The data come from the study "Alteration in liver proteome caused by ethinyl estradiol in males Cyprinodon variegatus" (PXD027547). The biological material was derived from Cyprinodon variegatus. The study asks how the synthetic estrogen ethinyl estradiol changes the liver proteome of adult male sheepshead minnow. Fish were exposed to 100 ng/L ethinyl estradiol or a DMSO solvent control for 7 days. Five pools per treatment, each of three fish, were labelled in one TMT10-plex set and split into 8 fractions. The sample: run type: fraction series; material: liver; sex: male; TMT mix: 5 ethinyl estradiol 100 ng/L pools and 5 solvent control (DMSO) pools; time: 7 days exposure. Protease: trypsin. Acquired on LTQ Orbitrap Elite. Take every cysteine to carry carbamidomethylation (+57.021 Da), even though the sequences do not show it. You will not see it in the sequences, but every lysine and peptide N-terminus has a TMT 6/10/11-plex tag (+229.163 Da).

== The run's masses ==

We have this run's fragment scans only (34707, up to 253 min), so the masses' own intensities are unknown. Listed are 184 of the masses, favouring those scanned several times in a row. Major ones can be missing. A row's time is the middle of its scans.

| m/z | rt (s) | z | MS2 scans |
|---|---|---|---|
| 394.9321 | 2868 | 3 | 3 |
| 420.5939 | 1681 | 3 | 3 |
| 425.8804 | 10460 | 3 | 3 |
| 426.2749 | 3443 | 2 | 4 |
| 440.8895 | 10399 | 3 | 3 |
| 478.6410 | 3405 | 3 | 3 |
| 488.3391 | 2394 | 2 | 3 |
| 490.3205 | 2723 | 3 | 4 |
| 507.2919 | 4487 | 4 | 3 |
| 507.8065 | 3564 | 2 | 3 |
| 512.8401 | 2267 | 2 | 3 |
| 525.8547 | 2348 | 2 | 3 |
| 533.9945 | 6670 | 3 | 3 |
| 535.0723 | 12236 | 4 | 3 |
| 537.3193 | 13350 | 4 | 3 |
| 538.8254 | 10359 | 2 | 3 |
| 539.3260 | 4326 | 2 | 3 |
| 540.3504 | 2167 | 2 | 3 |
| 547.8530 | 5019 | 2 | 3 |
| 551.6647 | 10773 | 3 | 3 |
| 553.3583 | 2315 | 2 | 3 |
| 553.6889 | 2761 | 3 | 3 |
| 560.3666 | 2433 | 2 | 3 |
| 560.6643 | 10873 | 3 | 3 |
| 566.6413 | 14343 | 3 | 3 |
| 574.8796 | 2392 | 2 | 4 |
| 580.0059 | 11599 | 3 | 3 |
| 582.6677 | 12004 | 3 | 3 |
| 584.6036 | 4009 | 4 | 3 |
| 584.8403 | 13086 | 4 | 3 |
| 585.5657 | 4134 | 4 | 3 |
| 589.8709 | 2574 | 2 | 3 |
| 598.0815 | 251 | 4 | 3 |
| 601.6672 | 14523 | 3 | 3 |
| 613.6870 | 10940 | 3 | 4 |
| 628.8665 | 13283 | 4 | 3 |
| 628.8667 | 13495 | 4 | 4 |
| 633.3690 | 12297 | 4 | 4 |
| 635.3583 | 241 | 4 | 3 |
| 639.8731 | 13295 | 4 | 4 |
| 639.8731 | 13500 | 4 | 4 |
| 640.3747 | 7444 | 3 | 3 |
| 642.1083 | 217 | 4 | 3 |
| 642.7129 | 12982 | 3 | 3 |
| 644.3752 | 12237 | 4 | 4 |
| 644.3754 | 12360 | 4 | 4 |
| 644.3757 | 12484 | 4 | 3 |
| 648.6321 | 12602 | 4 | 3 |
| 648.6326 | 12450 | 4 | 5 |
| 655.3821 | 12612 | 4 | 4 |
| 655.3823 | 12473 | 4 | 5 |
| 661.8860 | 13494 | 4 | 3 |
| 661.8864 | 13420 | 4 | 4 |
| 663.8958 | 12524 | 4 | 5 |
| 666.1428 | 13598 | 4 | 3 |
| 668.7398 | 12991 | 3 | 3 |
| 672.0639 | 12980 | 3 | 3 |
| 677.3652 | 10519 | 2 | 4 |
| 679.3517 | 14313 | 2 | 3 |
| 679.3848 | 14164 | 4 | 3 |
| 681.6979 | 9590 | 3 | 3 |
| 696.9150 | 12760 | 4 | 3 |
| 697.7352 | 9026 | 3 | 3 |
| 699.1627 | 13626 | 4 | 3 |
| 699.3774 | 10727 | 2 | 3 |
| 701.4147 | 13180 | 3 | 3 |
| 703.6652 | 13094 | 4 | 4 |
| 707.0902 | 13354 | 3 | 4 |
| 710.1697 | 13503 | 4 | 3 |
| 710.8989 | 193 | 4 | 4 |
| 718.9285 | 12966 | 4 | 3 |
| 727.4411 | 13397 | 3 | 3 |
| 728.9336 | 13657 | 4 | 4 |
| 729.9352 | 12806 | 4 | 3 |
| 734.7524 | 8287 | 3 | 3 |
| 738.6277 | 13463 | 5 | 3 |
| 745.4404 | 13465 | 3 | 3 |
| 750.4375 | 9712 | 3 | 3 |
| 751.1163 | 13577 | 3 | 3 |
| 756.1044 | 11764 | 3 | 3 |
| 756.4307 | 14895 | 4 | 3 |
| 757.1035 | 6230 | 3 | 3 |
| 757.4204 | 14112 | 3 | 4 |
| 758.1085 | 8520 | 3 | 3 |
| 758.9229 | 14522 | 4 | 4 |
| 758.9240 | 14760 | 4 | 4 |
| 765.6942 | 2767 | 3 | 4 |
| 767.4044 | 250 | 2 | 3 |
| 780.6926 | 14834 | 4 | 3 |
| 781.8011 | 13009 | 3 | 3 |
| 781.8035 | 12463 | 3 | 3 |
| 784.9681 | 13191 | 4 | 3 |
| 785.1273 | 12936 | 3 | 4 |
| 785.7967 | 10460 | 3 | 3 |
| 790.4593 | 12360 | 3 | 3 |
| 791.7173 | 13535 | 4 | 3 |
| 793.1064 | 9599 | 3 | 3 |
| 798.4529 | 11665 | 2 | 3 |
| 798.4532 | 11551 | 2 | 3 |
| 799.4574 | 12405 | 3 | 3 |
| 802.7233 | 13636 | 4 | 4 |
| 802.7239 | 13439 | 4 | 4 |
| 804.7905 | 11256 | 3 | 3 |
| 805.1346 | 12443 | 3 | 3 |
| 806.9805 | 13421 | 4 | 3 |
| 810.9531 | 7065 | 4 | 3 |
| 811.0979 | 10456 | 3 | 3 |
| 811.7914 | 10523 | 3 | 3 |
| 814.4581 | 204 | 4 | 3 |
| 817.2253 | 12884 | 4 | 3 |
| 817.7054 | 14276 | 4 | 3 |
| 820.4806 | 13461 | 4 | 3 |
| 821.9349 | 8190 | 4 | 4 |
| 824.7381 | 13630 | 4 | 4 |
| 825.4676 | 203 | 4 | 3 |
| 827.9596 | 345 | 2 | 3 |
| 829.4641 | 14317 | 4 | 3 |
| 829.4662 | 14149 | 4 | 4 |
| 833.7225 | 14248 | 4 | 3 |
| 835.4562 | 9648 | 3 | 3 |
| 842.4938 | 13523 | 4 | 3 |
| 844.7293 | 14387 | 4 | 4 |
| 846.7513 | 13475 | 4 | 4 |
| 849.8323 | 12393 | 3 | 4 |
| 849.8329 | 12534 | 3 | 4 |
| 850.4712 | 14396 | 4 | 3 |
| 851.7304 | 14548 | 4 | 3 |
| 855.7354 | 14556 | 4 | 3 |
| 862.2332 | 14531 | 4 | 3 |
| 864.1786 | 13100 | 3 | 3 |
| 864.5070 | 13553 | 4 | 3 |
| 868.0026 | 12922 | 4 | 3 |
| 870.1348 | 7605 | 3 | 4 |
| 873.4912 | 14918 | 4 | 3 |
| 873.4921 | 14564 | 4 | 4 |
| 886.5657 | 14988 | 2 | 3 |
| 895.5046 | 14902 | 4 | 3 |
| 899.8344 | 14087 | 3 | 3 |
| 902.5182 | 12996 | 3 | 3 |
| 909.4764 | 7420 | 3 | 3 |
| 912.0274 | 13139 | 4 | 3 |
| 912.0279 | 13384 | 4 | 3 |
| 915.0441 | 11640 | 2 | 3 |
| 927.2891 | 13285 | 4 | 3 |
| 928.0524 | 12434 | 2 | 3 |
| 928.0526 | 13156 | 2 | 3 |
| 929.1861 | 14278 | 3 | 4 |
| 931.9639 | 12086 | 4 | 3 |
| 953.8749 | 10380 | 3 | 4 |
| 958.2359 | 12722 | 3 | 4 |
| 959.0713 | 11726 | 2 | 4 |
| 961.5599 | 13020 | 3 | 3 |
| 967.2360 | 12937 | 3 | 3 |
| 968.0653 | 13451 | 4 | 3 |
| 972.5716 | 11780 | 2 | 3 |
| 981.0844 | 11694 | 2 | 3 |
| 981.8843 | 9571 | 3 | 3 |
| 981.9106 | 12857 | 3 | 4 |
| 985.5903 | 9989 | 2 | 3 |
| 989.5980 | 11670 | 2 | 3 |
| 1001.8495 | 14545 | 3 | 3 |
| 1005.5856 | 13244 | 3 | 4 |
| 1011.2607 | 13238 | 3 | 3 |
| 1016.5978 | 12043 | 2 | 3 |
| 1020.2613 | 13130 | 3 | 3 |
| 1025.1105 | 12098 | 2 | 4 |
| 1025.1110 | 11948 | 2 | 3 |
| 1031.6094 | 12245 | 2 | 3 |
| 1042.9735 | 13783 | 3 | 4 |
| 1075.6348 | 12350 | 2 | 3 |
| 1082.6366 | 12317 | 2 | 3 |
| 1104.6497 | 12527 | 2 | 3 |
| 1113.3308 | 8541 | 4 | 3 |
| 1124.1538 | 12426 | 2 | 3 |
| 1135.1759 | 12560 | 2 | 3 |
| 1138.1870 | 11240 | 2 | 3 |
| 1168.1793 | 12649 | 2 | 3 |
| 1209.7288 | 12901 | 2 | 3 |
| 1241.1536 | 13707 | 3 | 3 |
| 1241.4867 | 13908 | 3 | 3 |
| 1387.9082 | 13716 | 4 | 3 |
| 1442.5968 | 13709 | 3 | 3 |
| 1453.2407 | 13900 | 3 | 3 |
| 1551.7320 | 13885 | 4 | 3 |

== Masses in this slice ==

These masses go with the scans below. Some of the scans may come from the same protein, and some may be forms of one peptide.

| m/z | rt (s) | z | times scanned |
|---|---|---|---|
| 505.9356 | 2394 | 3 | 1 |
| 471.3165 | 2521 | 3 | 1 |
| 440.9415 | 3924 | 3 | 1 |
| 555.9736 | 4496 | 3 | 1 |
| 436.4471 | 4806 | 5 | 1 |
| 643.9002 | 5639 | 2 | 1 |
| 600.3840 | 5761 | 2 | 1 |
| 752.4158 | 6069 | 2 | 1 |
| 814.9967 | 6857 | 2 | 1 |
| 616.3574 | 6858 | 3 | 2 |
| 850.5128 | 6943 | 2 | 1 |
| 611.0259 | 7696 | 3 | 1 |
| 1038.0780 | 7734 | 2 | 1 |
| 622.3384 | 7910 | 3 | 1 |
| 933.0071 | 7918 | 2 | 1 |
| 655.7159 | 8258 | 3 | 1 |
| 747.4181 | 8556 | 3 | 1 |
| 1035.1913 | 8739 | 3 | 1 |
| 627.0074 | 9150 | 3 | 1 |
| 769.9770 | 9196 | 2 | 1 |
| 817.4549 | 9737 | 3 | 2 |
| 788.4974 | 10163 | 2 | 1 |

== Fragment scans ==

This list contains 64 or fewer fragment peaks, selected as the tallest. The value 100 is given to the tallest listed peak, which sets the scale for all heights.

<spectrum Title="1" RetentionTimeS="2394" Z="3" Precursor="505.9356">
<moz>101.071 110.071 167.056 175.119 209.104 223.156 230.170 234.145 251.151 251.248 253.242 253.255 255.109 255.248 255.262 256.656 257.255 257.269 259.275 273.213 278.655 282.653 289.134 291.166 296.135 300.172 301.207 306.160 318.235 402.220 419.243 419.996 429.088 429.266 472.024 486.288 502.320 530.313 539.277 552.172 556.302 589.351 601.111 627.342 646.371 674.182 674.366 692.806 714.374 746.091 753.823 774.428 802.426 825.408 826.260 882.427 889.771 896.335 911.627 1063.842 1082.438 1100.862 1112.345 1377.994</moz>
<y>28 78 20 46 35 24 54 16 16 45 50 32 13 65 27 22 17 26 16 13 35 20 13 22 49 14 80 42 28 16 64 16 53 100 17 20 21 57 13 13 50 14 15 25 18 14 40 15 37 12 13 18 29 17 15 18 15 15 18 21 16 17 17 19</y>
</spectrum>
Putative peptide: AQTSGQSAHIMR
Match confidence: near certain, 99%
Fragment annotation:
y1+	175.119
y2+	306.160
y3+	419.243
y4+	556.302
y4++	278.655
y5+	627.342
y6+	714.374
b1+	301.207
b2+	429.266
b3+	530.313
b5+	674.366
b6+	802.426
y2-NH3+	289.134
y3-NH3+	402.220
y4-NH3+	539.277
y7-NH3+	825.408
y8-NH3+	882.427
a1+	273.213
a3+	502.320
a5+	646.371
a6+	774.428
internal-AH	209.104
internal-HI-CO	223.156
internal-HI	251.151
internal-SAH	296.135
immonium Q	101.071
immonium H	110.071
tag ion	230.170

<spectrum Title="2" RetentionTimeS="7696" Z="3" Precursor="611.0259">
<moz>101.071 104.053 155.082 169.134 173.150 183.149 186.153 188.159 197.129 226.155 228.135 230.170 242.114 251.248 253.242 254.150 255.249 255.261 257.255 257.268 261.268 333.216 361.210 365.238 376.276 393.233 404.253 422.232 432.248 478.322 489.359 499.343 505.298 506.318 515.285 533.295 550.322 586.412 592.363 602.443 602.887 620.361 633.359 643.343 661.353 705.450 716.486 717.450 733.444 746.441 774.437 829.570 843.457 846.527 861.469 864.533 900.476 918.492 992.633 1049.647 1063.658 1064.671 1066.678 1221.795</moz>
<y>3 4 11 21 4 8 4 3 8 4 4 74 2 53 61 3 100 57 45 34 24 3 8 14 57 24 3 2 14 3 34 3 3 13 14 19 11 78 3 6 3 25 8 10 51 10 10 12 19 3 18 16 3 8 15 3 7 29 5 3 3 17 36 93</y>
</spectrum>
Putative peptide: MATQLSGPVMPIK
Match confidence: near certain, 99%
Fragment annotation:
y1+	376.276
y2+	489.359
y3+	586.412
y4+	717.450
b1+	361.210
b2+	432.248
b3+	533.295
b4+	661.353
b5+	774.437
b6+	861.469
b7+	918.492
b3-H2O+	515.285
b4-H2O+	643.343
b6-H2O+	843.457
b7-H2O+	900.476
a1+	333.216
a2+	404.253
a3+	505.298
a4+	633.359
a5+	746.441
internal-SGP	242.114
internal-GPV	254.150
immonium Q	101.071
immonium M	104.053
tag ion	230.170

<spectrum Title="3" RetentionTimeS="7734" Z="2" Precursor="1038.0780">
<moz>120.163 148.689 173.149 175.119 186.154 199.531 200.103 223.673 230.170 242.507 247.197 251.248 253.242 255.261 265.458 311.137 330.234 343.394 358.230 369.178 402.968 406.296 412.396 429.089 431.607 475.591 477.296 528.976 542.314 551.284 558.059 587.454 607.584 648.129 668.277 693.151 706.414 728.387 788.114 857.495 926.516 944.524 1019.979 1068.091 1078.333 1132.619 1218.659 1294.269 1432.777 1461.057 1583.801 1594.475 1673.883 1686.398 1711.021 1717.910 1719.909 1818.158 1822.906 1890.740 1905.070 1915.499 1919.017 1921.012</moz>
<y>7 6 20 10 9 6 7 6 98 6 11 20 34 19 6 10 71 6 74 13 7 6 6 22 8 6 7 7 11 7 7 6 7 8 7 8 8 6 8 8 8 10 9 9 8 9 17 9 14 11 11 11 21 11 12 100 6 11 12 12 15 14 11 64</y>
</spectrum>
Putative peptide: QPSTTLSVQQAAIQAFR
Match confidence: likely, 75%
Fragment annotation:
y1+	175.119
y11+	1218.659
y13+	1432.777
y16+	1717.910
b1+	358.230
b3+	542.314
b6+	857.495
b7+	944.524
b7-H2O+	926.516
a1+	330.234
tag ion	230.170

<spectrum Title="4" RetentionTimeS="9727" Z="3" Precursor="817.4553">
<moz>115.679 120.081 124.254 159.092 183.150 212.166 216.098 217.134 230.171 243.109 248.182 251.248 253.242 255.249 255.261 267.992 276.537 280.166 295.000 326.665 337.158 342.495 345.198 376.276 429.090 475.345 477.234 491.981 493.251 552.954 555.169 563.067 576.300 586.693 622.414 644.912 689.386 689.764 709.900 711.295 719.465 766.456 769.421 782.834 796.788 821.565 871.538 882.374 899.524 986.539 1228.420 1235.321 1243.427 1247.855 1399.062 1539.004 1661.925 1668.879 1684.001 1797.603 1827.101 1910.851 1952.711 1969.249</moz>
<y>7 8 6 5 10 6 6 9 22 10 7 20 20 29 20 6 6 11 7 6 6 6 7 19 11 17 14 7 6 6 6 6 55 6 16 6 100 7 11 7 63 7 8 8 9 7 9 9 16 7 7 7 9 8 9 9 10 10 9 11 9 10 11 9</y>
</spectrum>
Putative peptide: CSVLPLSQNQEFVPFVK
Match confidence: near certain, 99%
Fragment annotation:
y1+	376.276
y2+	475.345
y3+	622.414
y4+	719.465
b2+	477.234
b3+	576.300
b4+	689.386
b6+	899.524
immonium F	120.081
tag ion	230.171

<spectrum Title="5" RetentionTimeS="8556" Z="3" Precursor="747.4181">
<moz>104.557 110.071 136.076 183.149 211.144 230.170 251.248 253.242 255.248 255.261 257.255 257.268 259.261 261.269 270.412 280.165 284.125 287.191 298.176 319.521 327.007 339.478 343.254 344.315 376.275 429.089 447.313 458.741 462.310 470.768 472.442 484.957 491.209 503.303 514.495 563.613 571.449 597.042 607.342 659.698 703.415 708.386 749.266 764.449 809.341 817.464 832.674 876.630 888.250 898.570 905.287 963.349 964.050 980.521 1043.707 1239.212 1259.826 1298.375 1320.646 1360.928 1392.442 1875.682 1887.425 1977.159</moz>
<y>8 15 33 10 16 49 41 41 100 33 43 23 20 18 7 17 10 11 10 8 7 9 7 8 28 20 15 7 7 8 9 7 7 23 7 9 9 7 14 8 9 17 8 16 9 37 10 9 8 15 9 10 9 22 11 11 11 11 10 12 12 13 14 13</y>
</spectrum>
Putative peptide: SVSISNYPLSAALTCAK
Match confidence: near certain, 99%
Fragment annotation:
y1+	376.275
y2+	447.313
y3+	607.342
y4+	708.386
b3+	503.303
b5+	703.415
b6+	817.464
b7+	980.521
immonium Y	136.076
tag ion	230.170

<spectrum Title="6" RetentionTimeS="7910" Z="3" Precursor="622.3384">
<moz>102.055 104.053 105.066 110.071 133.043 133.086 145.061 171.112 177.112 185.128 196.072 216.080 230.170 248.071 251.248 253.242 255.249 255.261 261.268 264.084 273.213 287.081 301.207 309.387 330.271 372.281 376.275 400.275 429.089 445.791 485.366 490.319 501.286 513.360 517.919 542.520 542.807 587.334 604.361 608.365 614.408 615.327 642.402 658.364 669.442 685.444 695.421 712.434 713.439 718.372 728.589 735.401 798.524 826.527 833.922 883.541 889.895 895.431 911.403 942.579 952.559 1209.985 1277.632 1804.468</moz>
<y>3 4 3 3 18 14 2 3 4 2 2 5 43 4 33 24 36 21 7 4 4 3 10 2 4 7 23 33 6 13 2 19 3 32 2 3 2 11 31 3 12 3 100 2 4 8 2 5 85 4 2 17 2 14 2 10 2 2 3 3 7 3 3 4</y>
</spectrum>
Putative peptide: AVLEALGSCMNNK
Match confidence: near certain, 99%
Fragment annotation:
y1+	376.275
y2+	490.319
y3+	604.361
y4+	735.401
y5+	895.431
b1+	301.207
b2+	400.275
b3+	513.360
b4+	642.402
b5+	713.439
b6+	826.527
b7+	883.541
y3-NH3+	587.334
y4-NH3+	718.372
b8-H2O+	952.559
a1+	273.213
a2+	372.281
a3+	485.366
a4+	614.408
a5+	685.444
a6+	798.524
internal-GS	145.061
internal-LG	171.112
internal-AL	185.128
internal-SC	248.071
immonium E	102.055
immonium M	104.053
immonium C(cam)	133.043
tag ion	230.170

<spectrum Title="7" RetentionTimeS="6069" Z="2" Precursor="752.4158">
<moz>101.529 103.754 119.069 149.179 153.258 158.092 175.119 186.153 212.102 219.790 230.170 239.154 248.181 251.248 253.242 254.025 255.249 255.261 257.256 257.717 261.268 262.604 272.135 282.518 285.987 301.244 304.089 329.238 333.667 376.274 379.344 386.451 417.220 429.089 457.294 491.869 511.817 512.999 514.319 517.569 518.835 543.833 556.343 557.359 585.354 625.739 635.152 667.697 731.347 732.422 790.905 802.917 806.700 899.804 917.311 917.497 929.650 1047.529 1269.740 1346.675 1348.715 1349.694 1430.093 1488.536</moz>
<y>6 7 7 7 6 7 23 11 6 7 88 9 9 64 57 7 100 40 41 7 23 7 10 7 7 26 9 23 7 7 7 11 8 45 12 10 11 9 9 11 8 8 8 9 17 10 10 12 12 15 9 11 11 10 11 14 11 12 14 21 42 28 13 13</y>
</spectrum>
Putative peptide: VQGAFNALGGANR
Match confidence: near certain, 99%
Fragment annotation:
y1+	175.119
y4+	417.220
y11+	1047.529
b1+	329.238
b2+	457.294
b3+	514.319
b4+	585.354
b5+	732.422
b7+	917.497
y1-NH3+	158.092
y2-NH3+	272.135
a1+	301.244
a4+	557.359
tag ion	230.170

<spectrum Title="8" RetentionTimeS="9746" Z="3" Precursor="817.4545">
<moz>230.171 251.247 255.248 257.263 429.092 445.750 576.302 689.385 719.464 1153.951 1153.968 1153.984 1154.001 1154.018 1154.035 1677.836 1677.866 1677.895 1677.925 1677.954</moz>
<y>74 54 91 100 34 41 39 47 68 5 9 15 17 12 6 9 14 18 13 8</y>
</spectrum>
Same precursor as scan 4 and at about the same time. Recurring here: that scan's b3+, b4+ and y4+.
Putative peptide: CSVLPLSQNQEFVPFVK
Match confidence: toss-up, 60%
Fragment annotation:
y4+	719.464
b3+	576.302
b4+	689.385
tag ion	230.171

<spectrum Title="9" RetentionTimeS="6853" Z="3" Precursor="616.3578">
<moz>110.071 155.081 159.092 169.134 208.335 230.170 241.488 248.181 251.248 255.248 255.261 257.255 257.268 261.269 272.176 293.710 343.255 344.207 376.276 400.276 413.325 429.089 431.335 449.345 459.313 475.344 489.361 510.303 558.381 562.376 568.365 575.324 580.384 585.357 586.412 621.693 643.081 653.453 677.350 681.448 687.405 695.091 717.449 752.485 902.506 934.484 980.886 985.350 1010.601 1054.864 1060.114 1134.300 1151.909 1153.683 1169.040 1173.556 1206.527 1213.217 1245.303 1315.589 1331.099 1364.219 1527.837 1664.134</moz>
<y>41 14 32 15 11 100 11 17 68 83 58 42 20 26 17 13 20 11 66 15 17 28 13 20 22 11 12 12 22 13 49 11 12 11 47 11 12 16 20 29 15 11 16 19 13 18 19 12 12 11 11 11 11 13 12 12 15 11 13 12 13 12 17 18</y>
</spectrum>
Relative to scan 2, this peptide measures about 16.00 Da heavier. The peaks in common include that scan's y1+, y2+, y3+ and y4+. Moved by the same mass: that scan's b4+ to 677.350, b7+ to 934.484.
Putative peptide: M[Oxidation]ATQLSGPVMPIK
Match confidence: very likely, 90%
Fragment annotation:
y1+	376.276
y2+	489.361
y3+	586.412
y3++	293.710
y4+	717.449
b4+	677.350
b7+	934.484
y9-NH3+	1153.683
tag ion	230.170

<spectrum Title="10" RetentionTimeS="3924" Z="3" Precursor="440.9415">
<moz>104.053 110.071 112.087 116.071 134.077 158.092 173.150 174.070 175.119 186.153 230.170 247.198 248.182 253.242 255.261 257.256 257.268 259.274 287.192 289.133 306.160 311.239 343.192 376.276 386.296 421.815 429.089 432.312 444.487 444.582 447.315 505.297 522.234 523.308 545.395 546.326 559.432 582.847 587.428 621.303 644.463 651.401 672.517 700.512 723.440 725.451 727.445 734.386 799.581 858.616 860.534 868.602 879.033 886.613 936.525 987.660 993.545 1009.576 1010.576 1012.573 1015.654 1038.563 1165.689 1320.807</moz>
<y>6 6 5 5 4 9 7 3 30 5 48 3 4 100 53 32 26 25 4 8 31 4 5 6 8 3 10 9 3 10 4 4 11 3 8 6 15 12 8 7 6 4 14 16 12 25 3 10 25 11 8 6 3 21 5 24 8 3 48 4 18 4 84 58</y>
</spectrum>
Putative peptide: KLVSEMR
Match confidence: near certain, 99%
Fragment annotation:
y1+	175.119
y2+	306.160
y4+	522.234
y5+	621.303
y6+	734.386
b1+	587.428
b2+	700.512
b3+	799.581
b4+	886.613
b5+	1015.654
y1-NH3+	158.092
y2-NH3+	289.133
b4-H2O+	868.602
a1+	559.432
a2+	672.517
a4+	858.616
a5+	987.660
prec+	1320.807
immonium M	104.053
immonium R-NH3	112.087
tag ion	230.170

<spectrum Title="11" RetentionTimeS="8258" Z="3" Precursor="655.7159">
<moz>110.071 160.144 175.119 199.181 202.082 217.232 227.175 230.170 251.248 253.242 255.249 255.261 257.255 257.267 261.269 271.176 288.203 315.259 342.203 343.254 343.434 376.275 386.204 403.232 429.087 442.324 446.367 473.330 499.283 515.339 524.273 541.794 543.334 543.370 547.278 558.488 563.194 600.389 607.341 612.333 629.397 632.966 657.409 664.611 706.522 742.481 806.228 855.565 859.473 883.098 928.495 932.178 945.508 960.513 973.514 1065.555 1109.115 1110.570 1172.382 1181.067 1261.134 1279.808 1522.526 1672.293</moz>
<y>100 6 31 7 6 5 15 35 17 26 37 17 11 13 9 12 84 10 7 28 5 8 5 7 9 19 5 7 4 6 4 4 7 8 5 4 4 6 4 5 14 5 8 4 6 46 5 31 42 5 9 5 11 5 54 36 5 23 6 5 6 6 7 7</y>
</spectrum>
Putative peptide: IVTGGSDNHLILLDLR
Match confidence: near certain, 99%
Fragment annotation:
y1+	175.119
y2+	288.203
y3+	403.232
y5+	629.397
y6+	742.481
y7+	855.565
b1+	343.254
b2+	442.324
b3+	543.370
b4+	600.389
b5+	657.409
b7+	859.473
b8+	973.514
b9+	1110.570
b10++	612.333
y2-NH3+	271.176
y3-NH3+	386.204
y4-NH3+	499.283
b9-NH3++	547.278
a1+	315.259
internal-LI-CO	199.181
internal-GGS	202.082
internal-LI	227.175
internal-LLD	342.203
immonium H	110.071
tag ion	230.170

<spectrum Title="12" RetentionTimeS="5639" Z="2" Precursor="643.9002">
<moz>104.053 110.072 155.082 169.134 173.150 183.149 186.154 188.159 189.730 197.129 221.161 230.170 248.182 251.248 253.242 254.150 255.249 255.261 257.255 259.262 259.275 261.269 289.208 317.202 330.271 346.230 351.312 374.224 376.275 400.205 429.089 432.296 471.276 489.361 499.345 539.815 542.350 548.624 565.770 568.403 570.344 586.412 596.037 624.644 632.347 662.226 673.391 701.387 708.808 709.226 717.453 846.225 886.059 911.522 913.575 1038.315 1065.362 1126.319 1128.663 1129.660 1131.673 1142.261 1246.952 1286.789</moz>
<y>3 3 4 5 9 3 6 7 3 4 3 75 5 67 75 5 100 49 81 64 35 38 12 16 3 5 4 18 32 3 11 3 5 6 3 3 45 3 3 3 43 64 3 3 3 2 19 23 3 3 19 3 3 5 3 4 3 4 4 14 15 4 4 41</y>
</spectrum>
Relative to scan 2, the neutral mass is about 544.27 Da lighter. Recurring here: scan 2's y1+, y2+, y3+ and y4+. Moved by the same mass: that scan's b6+ to 317.202 (b1+ here), b7+ to 374.224 (b2+ here).
Putative peptide: SGPVMPIK
Match confidence: near certain, 99%
Fragment annotation:
y1+	376.275
y2+	489.361
y3+	586.412
y4+	717.453
y6+	913.575
b1+	317.202
b2+	374.224
b3+	471.276
b4+	570.344
b5+	701.387
b7+	911.522
y3-H2O+	568.403
a1+	289.208
a2+	346.230
a4+	542.350
a5+	673.391
prec+	1286.789
internal-GPV	254.150
immonium M	104.053
tag ion	230.170

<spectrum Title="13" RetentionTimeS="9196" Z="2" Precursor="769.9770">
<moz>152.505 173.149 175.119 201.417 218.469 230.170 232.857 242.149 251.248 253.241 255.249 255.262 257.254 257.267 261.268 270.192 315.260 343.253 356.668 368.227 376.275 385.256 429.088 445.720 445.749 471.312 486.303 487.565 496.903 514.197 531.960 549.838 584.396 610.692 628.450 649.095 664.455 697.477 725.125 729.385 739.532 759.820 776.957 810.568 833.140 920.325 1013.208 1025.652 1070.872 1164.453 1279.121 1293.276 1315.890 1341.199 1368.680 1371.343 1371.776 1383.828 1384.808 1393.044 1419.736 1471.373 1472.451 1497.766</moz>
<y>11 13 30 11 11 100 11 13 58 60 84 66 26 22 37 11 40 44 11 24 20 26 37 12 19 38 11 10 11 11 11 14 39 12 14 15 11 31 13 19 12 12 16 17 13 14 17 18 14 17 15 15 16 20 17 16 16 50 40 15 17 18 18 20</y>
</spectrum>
Putative peptide: LQLLINETPLR
Match confidence: near certain, 99%
Fragment annotation:
y1+	175.119
y3+	385.256
y4+	486.303
y6+	729.385
b1+	343.253
b2+	471.312
b3+	584.396
b4+	697.477
b5+	810.568
y2-H2O+	270.192
y3-NH3+	368.227
a1+	315.260
tag ion	230.170

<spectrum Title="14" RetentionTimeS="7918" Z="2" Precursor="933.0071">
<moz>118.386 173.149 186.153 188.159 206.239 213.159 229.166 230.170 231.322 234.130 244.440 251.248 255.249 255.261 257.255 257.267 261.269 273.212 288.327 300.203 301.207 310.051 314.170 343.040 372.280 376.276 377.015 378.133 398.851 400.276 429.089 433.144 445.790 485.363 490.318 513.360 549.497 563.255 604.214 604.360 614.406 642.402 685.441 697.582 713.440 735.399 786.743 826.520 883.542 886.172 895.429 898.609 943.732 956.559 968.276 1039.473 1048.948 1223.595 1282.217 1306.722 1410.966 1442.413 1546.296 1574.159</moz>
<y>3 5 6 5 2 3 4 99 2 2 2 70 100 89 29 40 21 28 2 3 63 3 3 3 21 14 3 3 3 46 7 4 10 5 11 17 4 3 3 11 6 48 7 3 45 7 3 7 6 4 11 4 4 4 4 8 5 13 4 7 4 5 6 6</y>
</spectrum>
The same neutral mass as scan 6, in a different charge state and at about the same time. The peaks in common include scan 6's b5+, b6+, b7+, y1+, y2+, y3+, y4+ and y5+.
Putative peptide: AVLEALGSCMNNK
Match confidence: near certain, 99%
Fragment annotation:
y1+	376.276
y2+	490.318
y3+	604.360
y4+	735.399
y5+	895.429
y7+	1039.473
y9+	1223.595
b1+	301.207
b2+	400.276
b3+	513.360
b4+	642.402
b5+	713.440
b6+	826.520
b7+	883.542
a1+	273.212
a2+	372.280
a3+	485.363
a4+	614.406
a5+	685.441
internal-LEA	314.170
tag ion	230.170

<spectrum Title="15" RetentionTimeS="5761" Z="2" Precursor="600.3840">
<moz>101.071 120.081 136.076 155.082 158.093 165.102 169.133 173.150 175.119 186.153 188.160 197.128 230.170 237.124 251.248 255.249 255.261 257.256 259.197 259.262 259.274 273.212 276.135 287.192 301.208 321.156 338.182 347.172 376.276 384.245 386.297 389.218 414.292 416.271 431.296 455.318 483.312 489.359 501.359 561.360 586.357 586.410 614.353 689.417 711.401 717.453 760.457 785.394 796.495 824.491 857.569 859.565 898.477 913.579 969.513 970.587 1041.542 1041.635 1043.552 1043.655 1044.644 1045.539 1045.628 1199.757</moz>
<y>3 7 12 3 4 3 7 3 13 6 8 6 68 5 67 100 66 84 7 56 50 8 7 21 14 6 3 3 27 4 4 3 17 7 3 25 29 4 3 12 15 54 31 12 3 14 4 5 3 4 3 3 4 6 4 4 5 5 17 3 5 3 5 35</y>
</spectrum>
Compared with scan 12, the neutral mass is about 87.03 Da lighter. Recurring here: that scan's y1+, y2+, y3+, y4+ and y6+. Moved by the same mass: that scan's b2+ to 287.192 (b1+ here), b3+ to 384.245 (b2+ here), b4+ to 483.312 (b3+ here), b5+ to 614.353 (b4+ here), b7+ to 824.491 (b6+ here).
Putative peptide: GPVMPIK
Match confidence: near certain, 99%
Fragment annotation:
y1+	376.276
y2+	489.359
y3+	586.410
y4+	717.453
y6+	913.579
b1+	287.192
b2+	384.245
b3+	483.312
b4+	614.353
b5+	711.401
b6+	824.491
a1+	259.197
a3+	455.318
a4+	586.357
a6+	796.495
prec+	1199.757
tag ion	230.170

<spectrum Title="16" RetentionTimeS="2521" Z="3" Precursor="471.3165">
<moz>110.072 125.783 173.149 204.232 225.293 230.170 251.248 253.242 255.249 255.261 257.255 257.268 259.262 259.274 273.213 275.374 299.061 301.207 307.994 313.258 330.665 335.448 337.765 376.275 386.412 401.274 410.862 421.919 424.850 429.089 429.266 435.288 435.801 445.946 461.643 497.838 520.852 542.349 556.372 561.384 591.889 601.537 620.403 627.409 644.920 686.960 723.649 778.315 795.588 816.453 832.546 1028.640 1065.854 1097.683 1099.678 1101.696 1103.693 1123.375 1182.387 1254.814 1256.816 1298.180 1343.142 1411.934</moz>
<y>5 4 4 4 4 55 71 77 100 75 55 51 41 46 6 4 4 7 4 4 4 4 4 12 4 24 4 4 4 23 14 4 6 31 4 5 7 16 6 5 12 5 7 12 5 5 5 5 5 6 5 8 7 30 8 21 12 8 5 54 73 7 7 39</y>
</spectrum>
Putative peptide: AAGIHKK
Match confidence: very likely, 90%
Fragment annotation:
y1+	376.275
y3++	435.801
y5++	520.852
y6++	556.372
b1+	301.207
b3+	429.266
b4+	542.349
a1+	273.213
a3+	401.274
prec+	1411.934
immonium H	110.072
tag ion	230.170

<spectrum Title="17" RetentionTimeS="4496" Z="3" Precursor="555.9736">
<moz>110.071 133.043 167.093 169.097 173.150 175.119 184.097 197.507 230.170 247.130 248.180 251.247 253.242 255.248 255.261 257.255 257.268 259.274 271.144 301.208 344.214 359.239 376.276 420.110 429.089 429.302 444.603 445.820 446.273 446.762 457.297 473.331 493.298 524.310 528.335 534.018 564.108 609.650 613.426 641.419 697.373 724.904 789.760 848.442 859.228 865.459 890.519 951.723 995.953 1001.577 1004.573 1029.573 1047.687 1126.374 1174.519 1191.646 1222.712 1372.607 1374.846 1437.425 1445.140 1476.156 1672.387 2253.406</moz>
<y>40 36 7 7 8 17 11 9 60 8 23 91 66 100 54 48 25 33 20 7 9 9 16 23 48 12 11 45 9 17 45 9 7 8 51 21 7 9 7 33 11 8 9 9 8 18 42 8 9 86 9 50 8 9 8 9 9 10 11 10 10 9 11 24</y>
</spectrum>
Putative peptide: NLALCPANHSALR
Match confidence: near certain, 99%
Fragment annotation:
y1+	175.119
y3+	359.239
y4+	446.273
y6+	697.373
y8+	865.459
b1+	344.214
b2+	457.297
b3+	528.335
b4+	641.419
y8-NH3+	848.442
a2+	429.302
a4+	613.426
immonium H	110.071
immonium C(cam)	133.043
tag ion	230.170

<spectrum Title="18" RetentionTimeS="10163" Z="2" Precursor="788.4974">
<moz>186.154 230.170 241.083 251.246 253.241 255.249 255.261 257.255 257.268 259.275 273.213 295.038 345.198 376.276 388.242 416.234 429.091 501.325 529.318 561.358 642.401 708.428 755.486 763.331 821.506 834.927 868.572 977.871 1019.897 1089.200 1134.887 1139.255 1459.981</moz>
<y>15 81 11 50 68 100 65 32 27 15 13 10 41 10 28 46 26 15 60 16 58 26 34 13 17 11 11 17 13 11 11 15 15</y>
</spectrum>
Putative peptide: DAIILIFANK
Match confidence: near certain, 99%
Fragment annotation:
y1+	376.276
y3+	561.358
y4+	708.428
y5+	821.506
b1+	345.198
b2+	416.234
b3+	529.318
b4+	642.401
b5+	755.486
b6+	868.572
a2+	388.242
a3+	501.325
tag ion	230.170

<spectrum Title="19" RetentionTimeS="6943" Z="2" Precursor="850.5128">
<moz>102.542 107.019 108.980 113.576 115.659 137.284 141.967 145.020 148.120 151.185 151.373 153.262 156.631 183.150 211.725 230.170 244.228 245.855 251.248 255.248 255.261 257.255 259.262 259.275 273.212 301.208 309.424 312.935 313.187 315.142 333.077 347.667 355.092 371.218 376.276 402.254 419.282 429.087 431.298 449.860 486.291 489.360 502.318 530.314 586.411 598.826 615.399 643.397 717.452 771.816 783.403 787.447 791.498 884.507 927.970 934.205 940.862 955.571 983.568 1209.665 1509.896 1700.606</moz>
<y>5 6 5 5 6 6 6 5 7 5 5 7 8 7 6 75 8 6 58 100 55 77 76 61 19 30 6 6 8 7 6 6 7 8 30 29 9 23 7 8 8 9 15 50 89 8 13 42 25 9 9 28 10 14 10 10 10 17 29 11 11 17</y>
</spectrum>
Against scan 2, the neutral mass is about 131.04 Da lighter. The peaks in common include that scan's y1+, y2+, y3+ and y4+. Shifted by that mass: that scan's b2+ to 301.208 (b1+ here), b3+ to 402.254 (b2+ here), b4+ to 530.314 (b3+ here), b5+ to 643.397 (b4+ here), b7+ to 787.447 (b6+ here).
Putative peptide: ATQLSGPVMPIK
Match confidence: near certain, 99%
Fragment annotation:
y1+	376.276
y2+	489.360
y3+	586.411
y4+	717.452
b1+	301.208
b2+	402.254
b3+	530.314
b4+	643.397
b6+	787.447
b7+	884.507
b8+	983.568
a1+	273.212
a3+	502.318
a4+	615.399
a8+	955.571
tag ion	230.170

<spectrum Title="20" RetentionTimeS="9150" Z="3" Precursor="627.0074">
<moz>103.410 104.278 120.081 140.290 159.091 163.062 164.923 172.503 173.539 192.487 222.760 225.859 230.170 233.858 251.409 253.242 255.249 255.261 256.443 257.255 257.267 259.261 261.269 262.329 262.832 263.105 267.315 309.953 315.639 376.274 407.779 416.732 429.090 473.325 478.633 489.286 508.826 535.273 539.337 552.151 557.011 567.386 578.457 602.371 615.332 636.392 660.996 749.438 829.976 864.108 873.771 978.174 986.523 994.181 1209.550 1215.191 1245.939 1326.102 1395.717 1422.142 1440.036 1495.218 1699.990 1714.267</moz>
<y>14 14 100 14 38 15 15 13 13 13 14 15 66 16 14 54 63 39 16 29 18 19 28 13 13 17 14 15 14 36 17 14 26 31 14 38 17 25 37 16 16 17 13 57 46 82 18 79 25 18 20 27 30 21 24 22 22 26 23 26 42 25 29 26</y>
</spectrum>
Putative peptide: ATSIFFESMPYK
Match confidence: near certain, 99%
Fragment annotation:
y1+	376.274
y2+	539.337
y3+	636.392
b3+	489.286
b4+	602.371
b5+	749.438
immonium F	120.081
tag ion	230.170

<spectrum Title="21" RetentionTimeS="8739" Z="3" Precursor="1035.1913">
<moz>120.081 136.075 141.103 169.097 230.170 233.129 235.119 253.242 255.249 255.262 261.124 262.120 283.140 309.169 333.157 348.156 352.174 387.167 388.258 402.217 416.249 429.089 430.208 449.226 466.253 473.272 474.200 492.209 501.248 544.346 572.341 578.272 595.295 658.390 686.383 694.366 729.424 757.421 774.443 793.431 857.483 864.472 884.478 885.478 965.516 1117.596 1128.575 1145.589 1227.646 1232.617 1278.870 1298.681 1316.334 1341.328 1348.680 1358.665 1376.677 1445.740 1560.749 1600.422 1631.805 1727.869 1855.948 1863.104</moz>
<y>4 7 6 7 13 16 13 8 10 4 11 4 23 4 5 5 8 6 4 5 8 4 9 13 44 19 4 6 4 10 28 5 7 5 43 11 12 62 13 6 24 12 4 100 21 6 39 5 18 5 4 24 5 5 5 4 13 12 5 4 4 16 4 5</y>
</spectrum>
Putative peptide: WGVNAQPYSGSPANFAVYTAVVEPHGR
Match confidence: near certain, 99%
Fragment annotation:
y4+	466.253
y5+	595.295
y6+	694.366
y7+	793.431
y8+	864.472
y9+	965.516
y10+	1128.575
y11+	1227.646
y12+	1298.681
y13+	1445.740
y16+	1727.869
b1+	416.249
b2+	473.272
b3+	572.341
b4+	686.383
b5+	757.421
b6+	885.478
b8+	1145.589
b9+	1232.617
b11+	1376.677
y3-NH3+	352.174
y4-NH3+	449.226
y5-NH3+	578.272
b11-H2O+	1358.665
a1+	388.258
a3+	544.346
a4+	658.390
a5+	729.424
a6+	857.483
a8+	1117.596
a11+	1348.680
internal-PA-CO	141.103
internal-PA	169.097
internal-PY-CO	233.129
internal-PH	235.119
internal-PY	261.124
internal-NF	262.120
internal-PAN	283.140
internal-ANF	333.157
internal-PYS	348.156
internal-PANF	430.208
internal-PYSGS	492.209
internal-PANFA	501.248
immonium F	120.081
immonium Y	136.075
tag ion	230.170

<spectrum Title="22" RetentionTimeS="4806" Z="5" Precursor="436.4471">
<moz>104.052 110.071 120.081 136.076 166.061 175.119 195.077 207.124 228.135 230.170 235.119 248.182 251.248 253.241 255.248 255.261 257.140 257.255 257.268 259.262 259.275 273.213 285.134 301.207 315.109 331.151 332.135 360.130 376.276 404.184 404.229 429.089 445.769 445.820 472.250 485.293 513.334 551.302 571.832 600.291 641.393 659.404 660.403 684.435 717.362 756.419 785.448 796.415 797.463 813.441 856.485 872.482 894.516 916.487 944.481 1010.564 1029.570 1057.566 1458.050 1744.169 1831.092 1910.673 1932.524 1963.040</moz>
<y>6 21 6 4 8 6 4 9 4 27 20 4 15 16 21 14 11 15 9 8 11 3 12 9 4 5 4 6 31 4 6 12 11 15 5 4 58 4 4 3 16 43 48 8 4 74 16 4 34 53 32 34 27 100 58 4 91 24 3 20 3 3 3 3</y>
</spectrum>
Putative peptide: APSRN[Deamidated]GMILNPHFHK
Match confidence: near certain, 98%
Fragment annotation:
y1+	376.276
y2+	513.334
y3+	660.403
y4+	797.463
y5+	894.516
b1+	301.207
b3+	485.293
b4+	641.393
b5+	756.419
b6+	813.441
b7+	944.481
b8+	1057.566
b6-NH3+	796.415
a1+	273.213
a6+	785.448
a7+	916.487
a8+	1029.570
internal-PH-CO	207.124
internal-LN	228.135
internal-PH	235.119
internal-HF-CO	257.140
internal-HF	285.134
immonium M	104.052
immonium H	110.071
immonium F	120.081
tag ion	230.170

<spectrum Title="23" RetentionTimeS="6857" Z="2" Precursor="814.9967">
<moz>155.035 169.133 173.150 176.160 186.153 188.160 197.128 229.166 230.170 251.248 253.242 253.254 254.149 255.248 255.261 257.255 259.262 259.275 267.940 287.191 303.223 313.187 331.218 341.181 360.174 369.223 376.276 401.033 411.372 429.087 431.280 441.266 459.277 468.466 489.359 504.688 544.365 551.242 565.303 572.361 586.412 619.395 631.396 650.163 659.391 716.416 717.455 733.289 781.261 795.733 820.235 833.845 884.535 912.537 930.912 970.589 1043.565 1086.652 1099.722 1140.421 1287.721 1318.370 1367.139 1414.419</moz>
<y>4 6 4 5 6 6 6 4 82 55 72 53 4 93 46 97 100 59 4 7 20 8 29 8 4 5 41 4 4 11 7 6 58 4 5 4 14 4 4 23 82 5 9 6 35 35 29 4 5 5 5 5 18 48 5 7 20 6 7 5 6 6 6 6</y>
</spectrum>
Relative to scan 19, the neutral mass is about 71.03 Da lighter. Recurring here: that scan's y1+, y2+, y3+ and y4+. Moved by the same mass: scan 19's b2+ to 331.218 (b1+ here), b3+ to 459.277 (b2+ here), b4+ to 572.361 (b3+ here), b6+ to 716.416 (b5+ here), b8+ to 912.537 (b7+ here).
Putative peptide: TQLSGPVMPIK
Match confidence: near certain, 99%
Fragment annotation:
y1+	376.276
y2+	489.359
y3+	586.412
y4+	717.455
y7+	970.589
b1+	331.218
b2+	459.277
b3+	572.361
b4+	659.391
b5+	716.416
b7+	912.537
b8+	1043.565
b2-H2O+	441.266
a1+	303.223
a2+	431.280
a3+	544.365
a4+	631.396
a7+	884.535
internal-GPV	254.149
internal-SGPV	341.181
tag ion	230.170

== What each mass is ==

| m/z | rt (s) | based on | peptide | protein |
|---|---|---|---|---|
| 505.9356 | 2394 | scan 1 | AQTSGQSAHIMR | Glycine--tRNA ligase (A0A3Q2CK21) |
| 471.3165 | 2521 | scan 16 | AAGIHKK | 60S ribosomal protein L13 (A0A3Q2DCX1) |
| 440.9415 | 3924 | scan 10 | KLVSEMR | Vitellogenin domain-containing protein (A0A3Q2C9I7) |
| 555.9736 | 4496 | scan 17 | NLALCPANHSALR | Catenin beta 1 (A0A3Q2CVC0) |
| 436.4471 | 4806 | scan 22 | APSRN[Deamidated]GMILNPHFHK | 60S ribosomal protein L13 (A0A3Q2DCX1) |
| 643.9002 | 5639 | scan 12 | SGPVMPIK | 60S ribosomal protein L13 (A0A3Q2DCX1) |
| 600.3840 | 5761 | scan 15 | GPVMPIK | 60S ribosomal protein L13 (A0A3Q2DCX1) |
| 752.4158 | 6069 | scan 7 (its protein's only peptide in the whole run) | VQGAFNALGGANR | Endoplasmic reticulum-Golgi intermediate compartment protein (A0A3Q2G808) (rests on one peptide) |
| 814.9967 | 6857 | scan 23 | TQLSGPVMPIK | 60S ribosomal protein L13 (A0A3Q2DCX1) |
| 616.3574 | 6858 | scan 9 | M[Oxidation]ATQLSGPVMPIK | 60S ribosomal protein L13 (A0A3Q2DCX1) |
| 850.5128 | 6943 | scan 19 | ATQLSGPVMPIK | 60S ribosomal protein L13 (A0A3Q2DCX1) |
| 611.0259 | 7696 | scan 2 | MATQLSGPVMPIK | 60S ribosomal protein L13 (A0A3Q2DCX1) |
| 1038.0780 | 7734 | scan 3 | QPSTTLSVQQAAIQAFR (uncertain) | Vitellogenin domain-containing protein (A0A3Q2C9I7), if the peptide is right |
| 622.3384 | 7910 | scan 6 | AVLEALGSCMNNK | Serine hydroxymethyltransferase (A0A3Q2EBC7) |
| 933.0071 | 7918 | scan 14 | AVLEALGSCMNNK | Serine hydroxymethyltransferase (A0A3Q2EBC7) |
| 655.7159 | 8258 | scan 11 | IVTGGSDNHLILLDLR | Serine hydroxymethyltransferase (A0A3Q2EBC7) |
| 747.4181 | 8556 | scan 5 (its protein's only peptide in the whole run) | SVSISNYPLSAALTCAK | 18S rRNA (pseudouridine(1248)-N1)-methyltransferase (A0A3Q2DLB4) (rests on one peptide) |
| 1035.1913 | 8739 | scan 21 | WGVNAQPYSGSPANFAVYTAVVEPHGR | Serine hydroxymethyltransferase (A0A3Q2EBC7) |
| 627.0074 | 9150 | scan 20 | ATSIFFESMPYK | Serine hydroxymethyltransferase (A0A3Q2EBC7) |
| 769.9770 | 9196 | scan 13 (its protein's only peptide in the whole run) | LQLLINETPLR | Multiple inositol-polyphosphate phosphatase 1b (A0A3Q2GB02) (rests on one peptide) |
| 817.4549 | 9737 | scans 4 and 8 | CSVLPLSQNQEFVPFVK | Glycine--tRNA ligase (A0A3Q2CK21) |
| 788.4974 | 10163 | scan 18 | DAIILIFANK | ADP-ribosylation factor 6 (A0A3Q2D4A2) |

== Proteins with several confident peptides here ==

- Scans 1 and 4: 2 peptides of Glycine--tRNA ligase (A0A3Q2CK21). These scans cover residues 392-403 and 628-644 of its 751 residues. Scan 8 may belong here too.
- Scans 2, 9, 12, 15, 16, 19, 22 and 23: 7 peptides of 60S ribosomal protein L13 (A0A3Q2DCX1). These scans cover residues 2-16, 83-89 and 146-158 of its 211 residues.
- Scans 6, 11, 14, 20 and 21: 4 peptides of Serine hydroxymethyltransferase (A0A3Q2EBC7). These scans cover residues 59-71, 110-136, 161-172 and 347-362 of its 482 residues.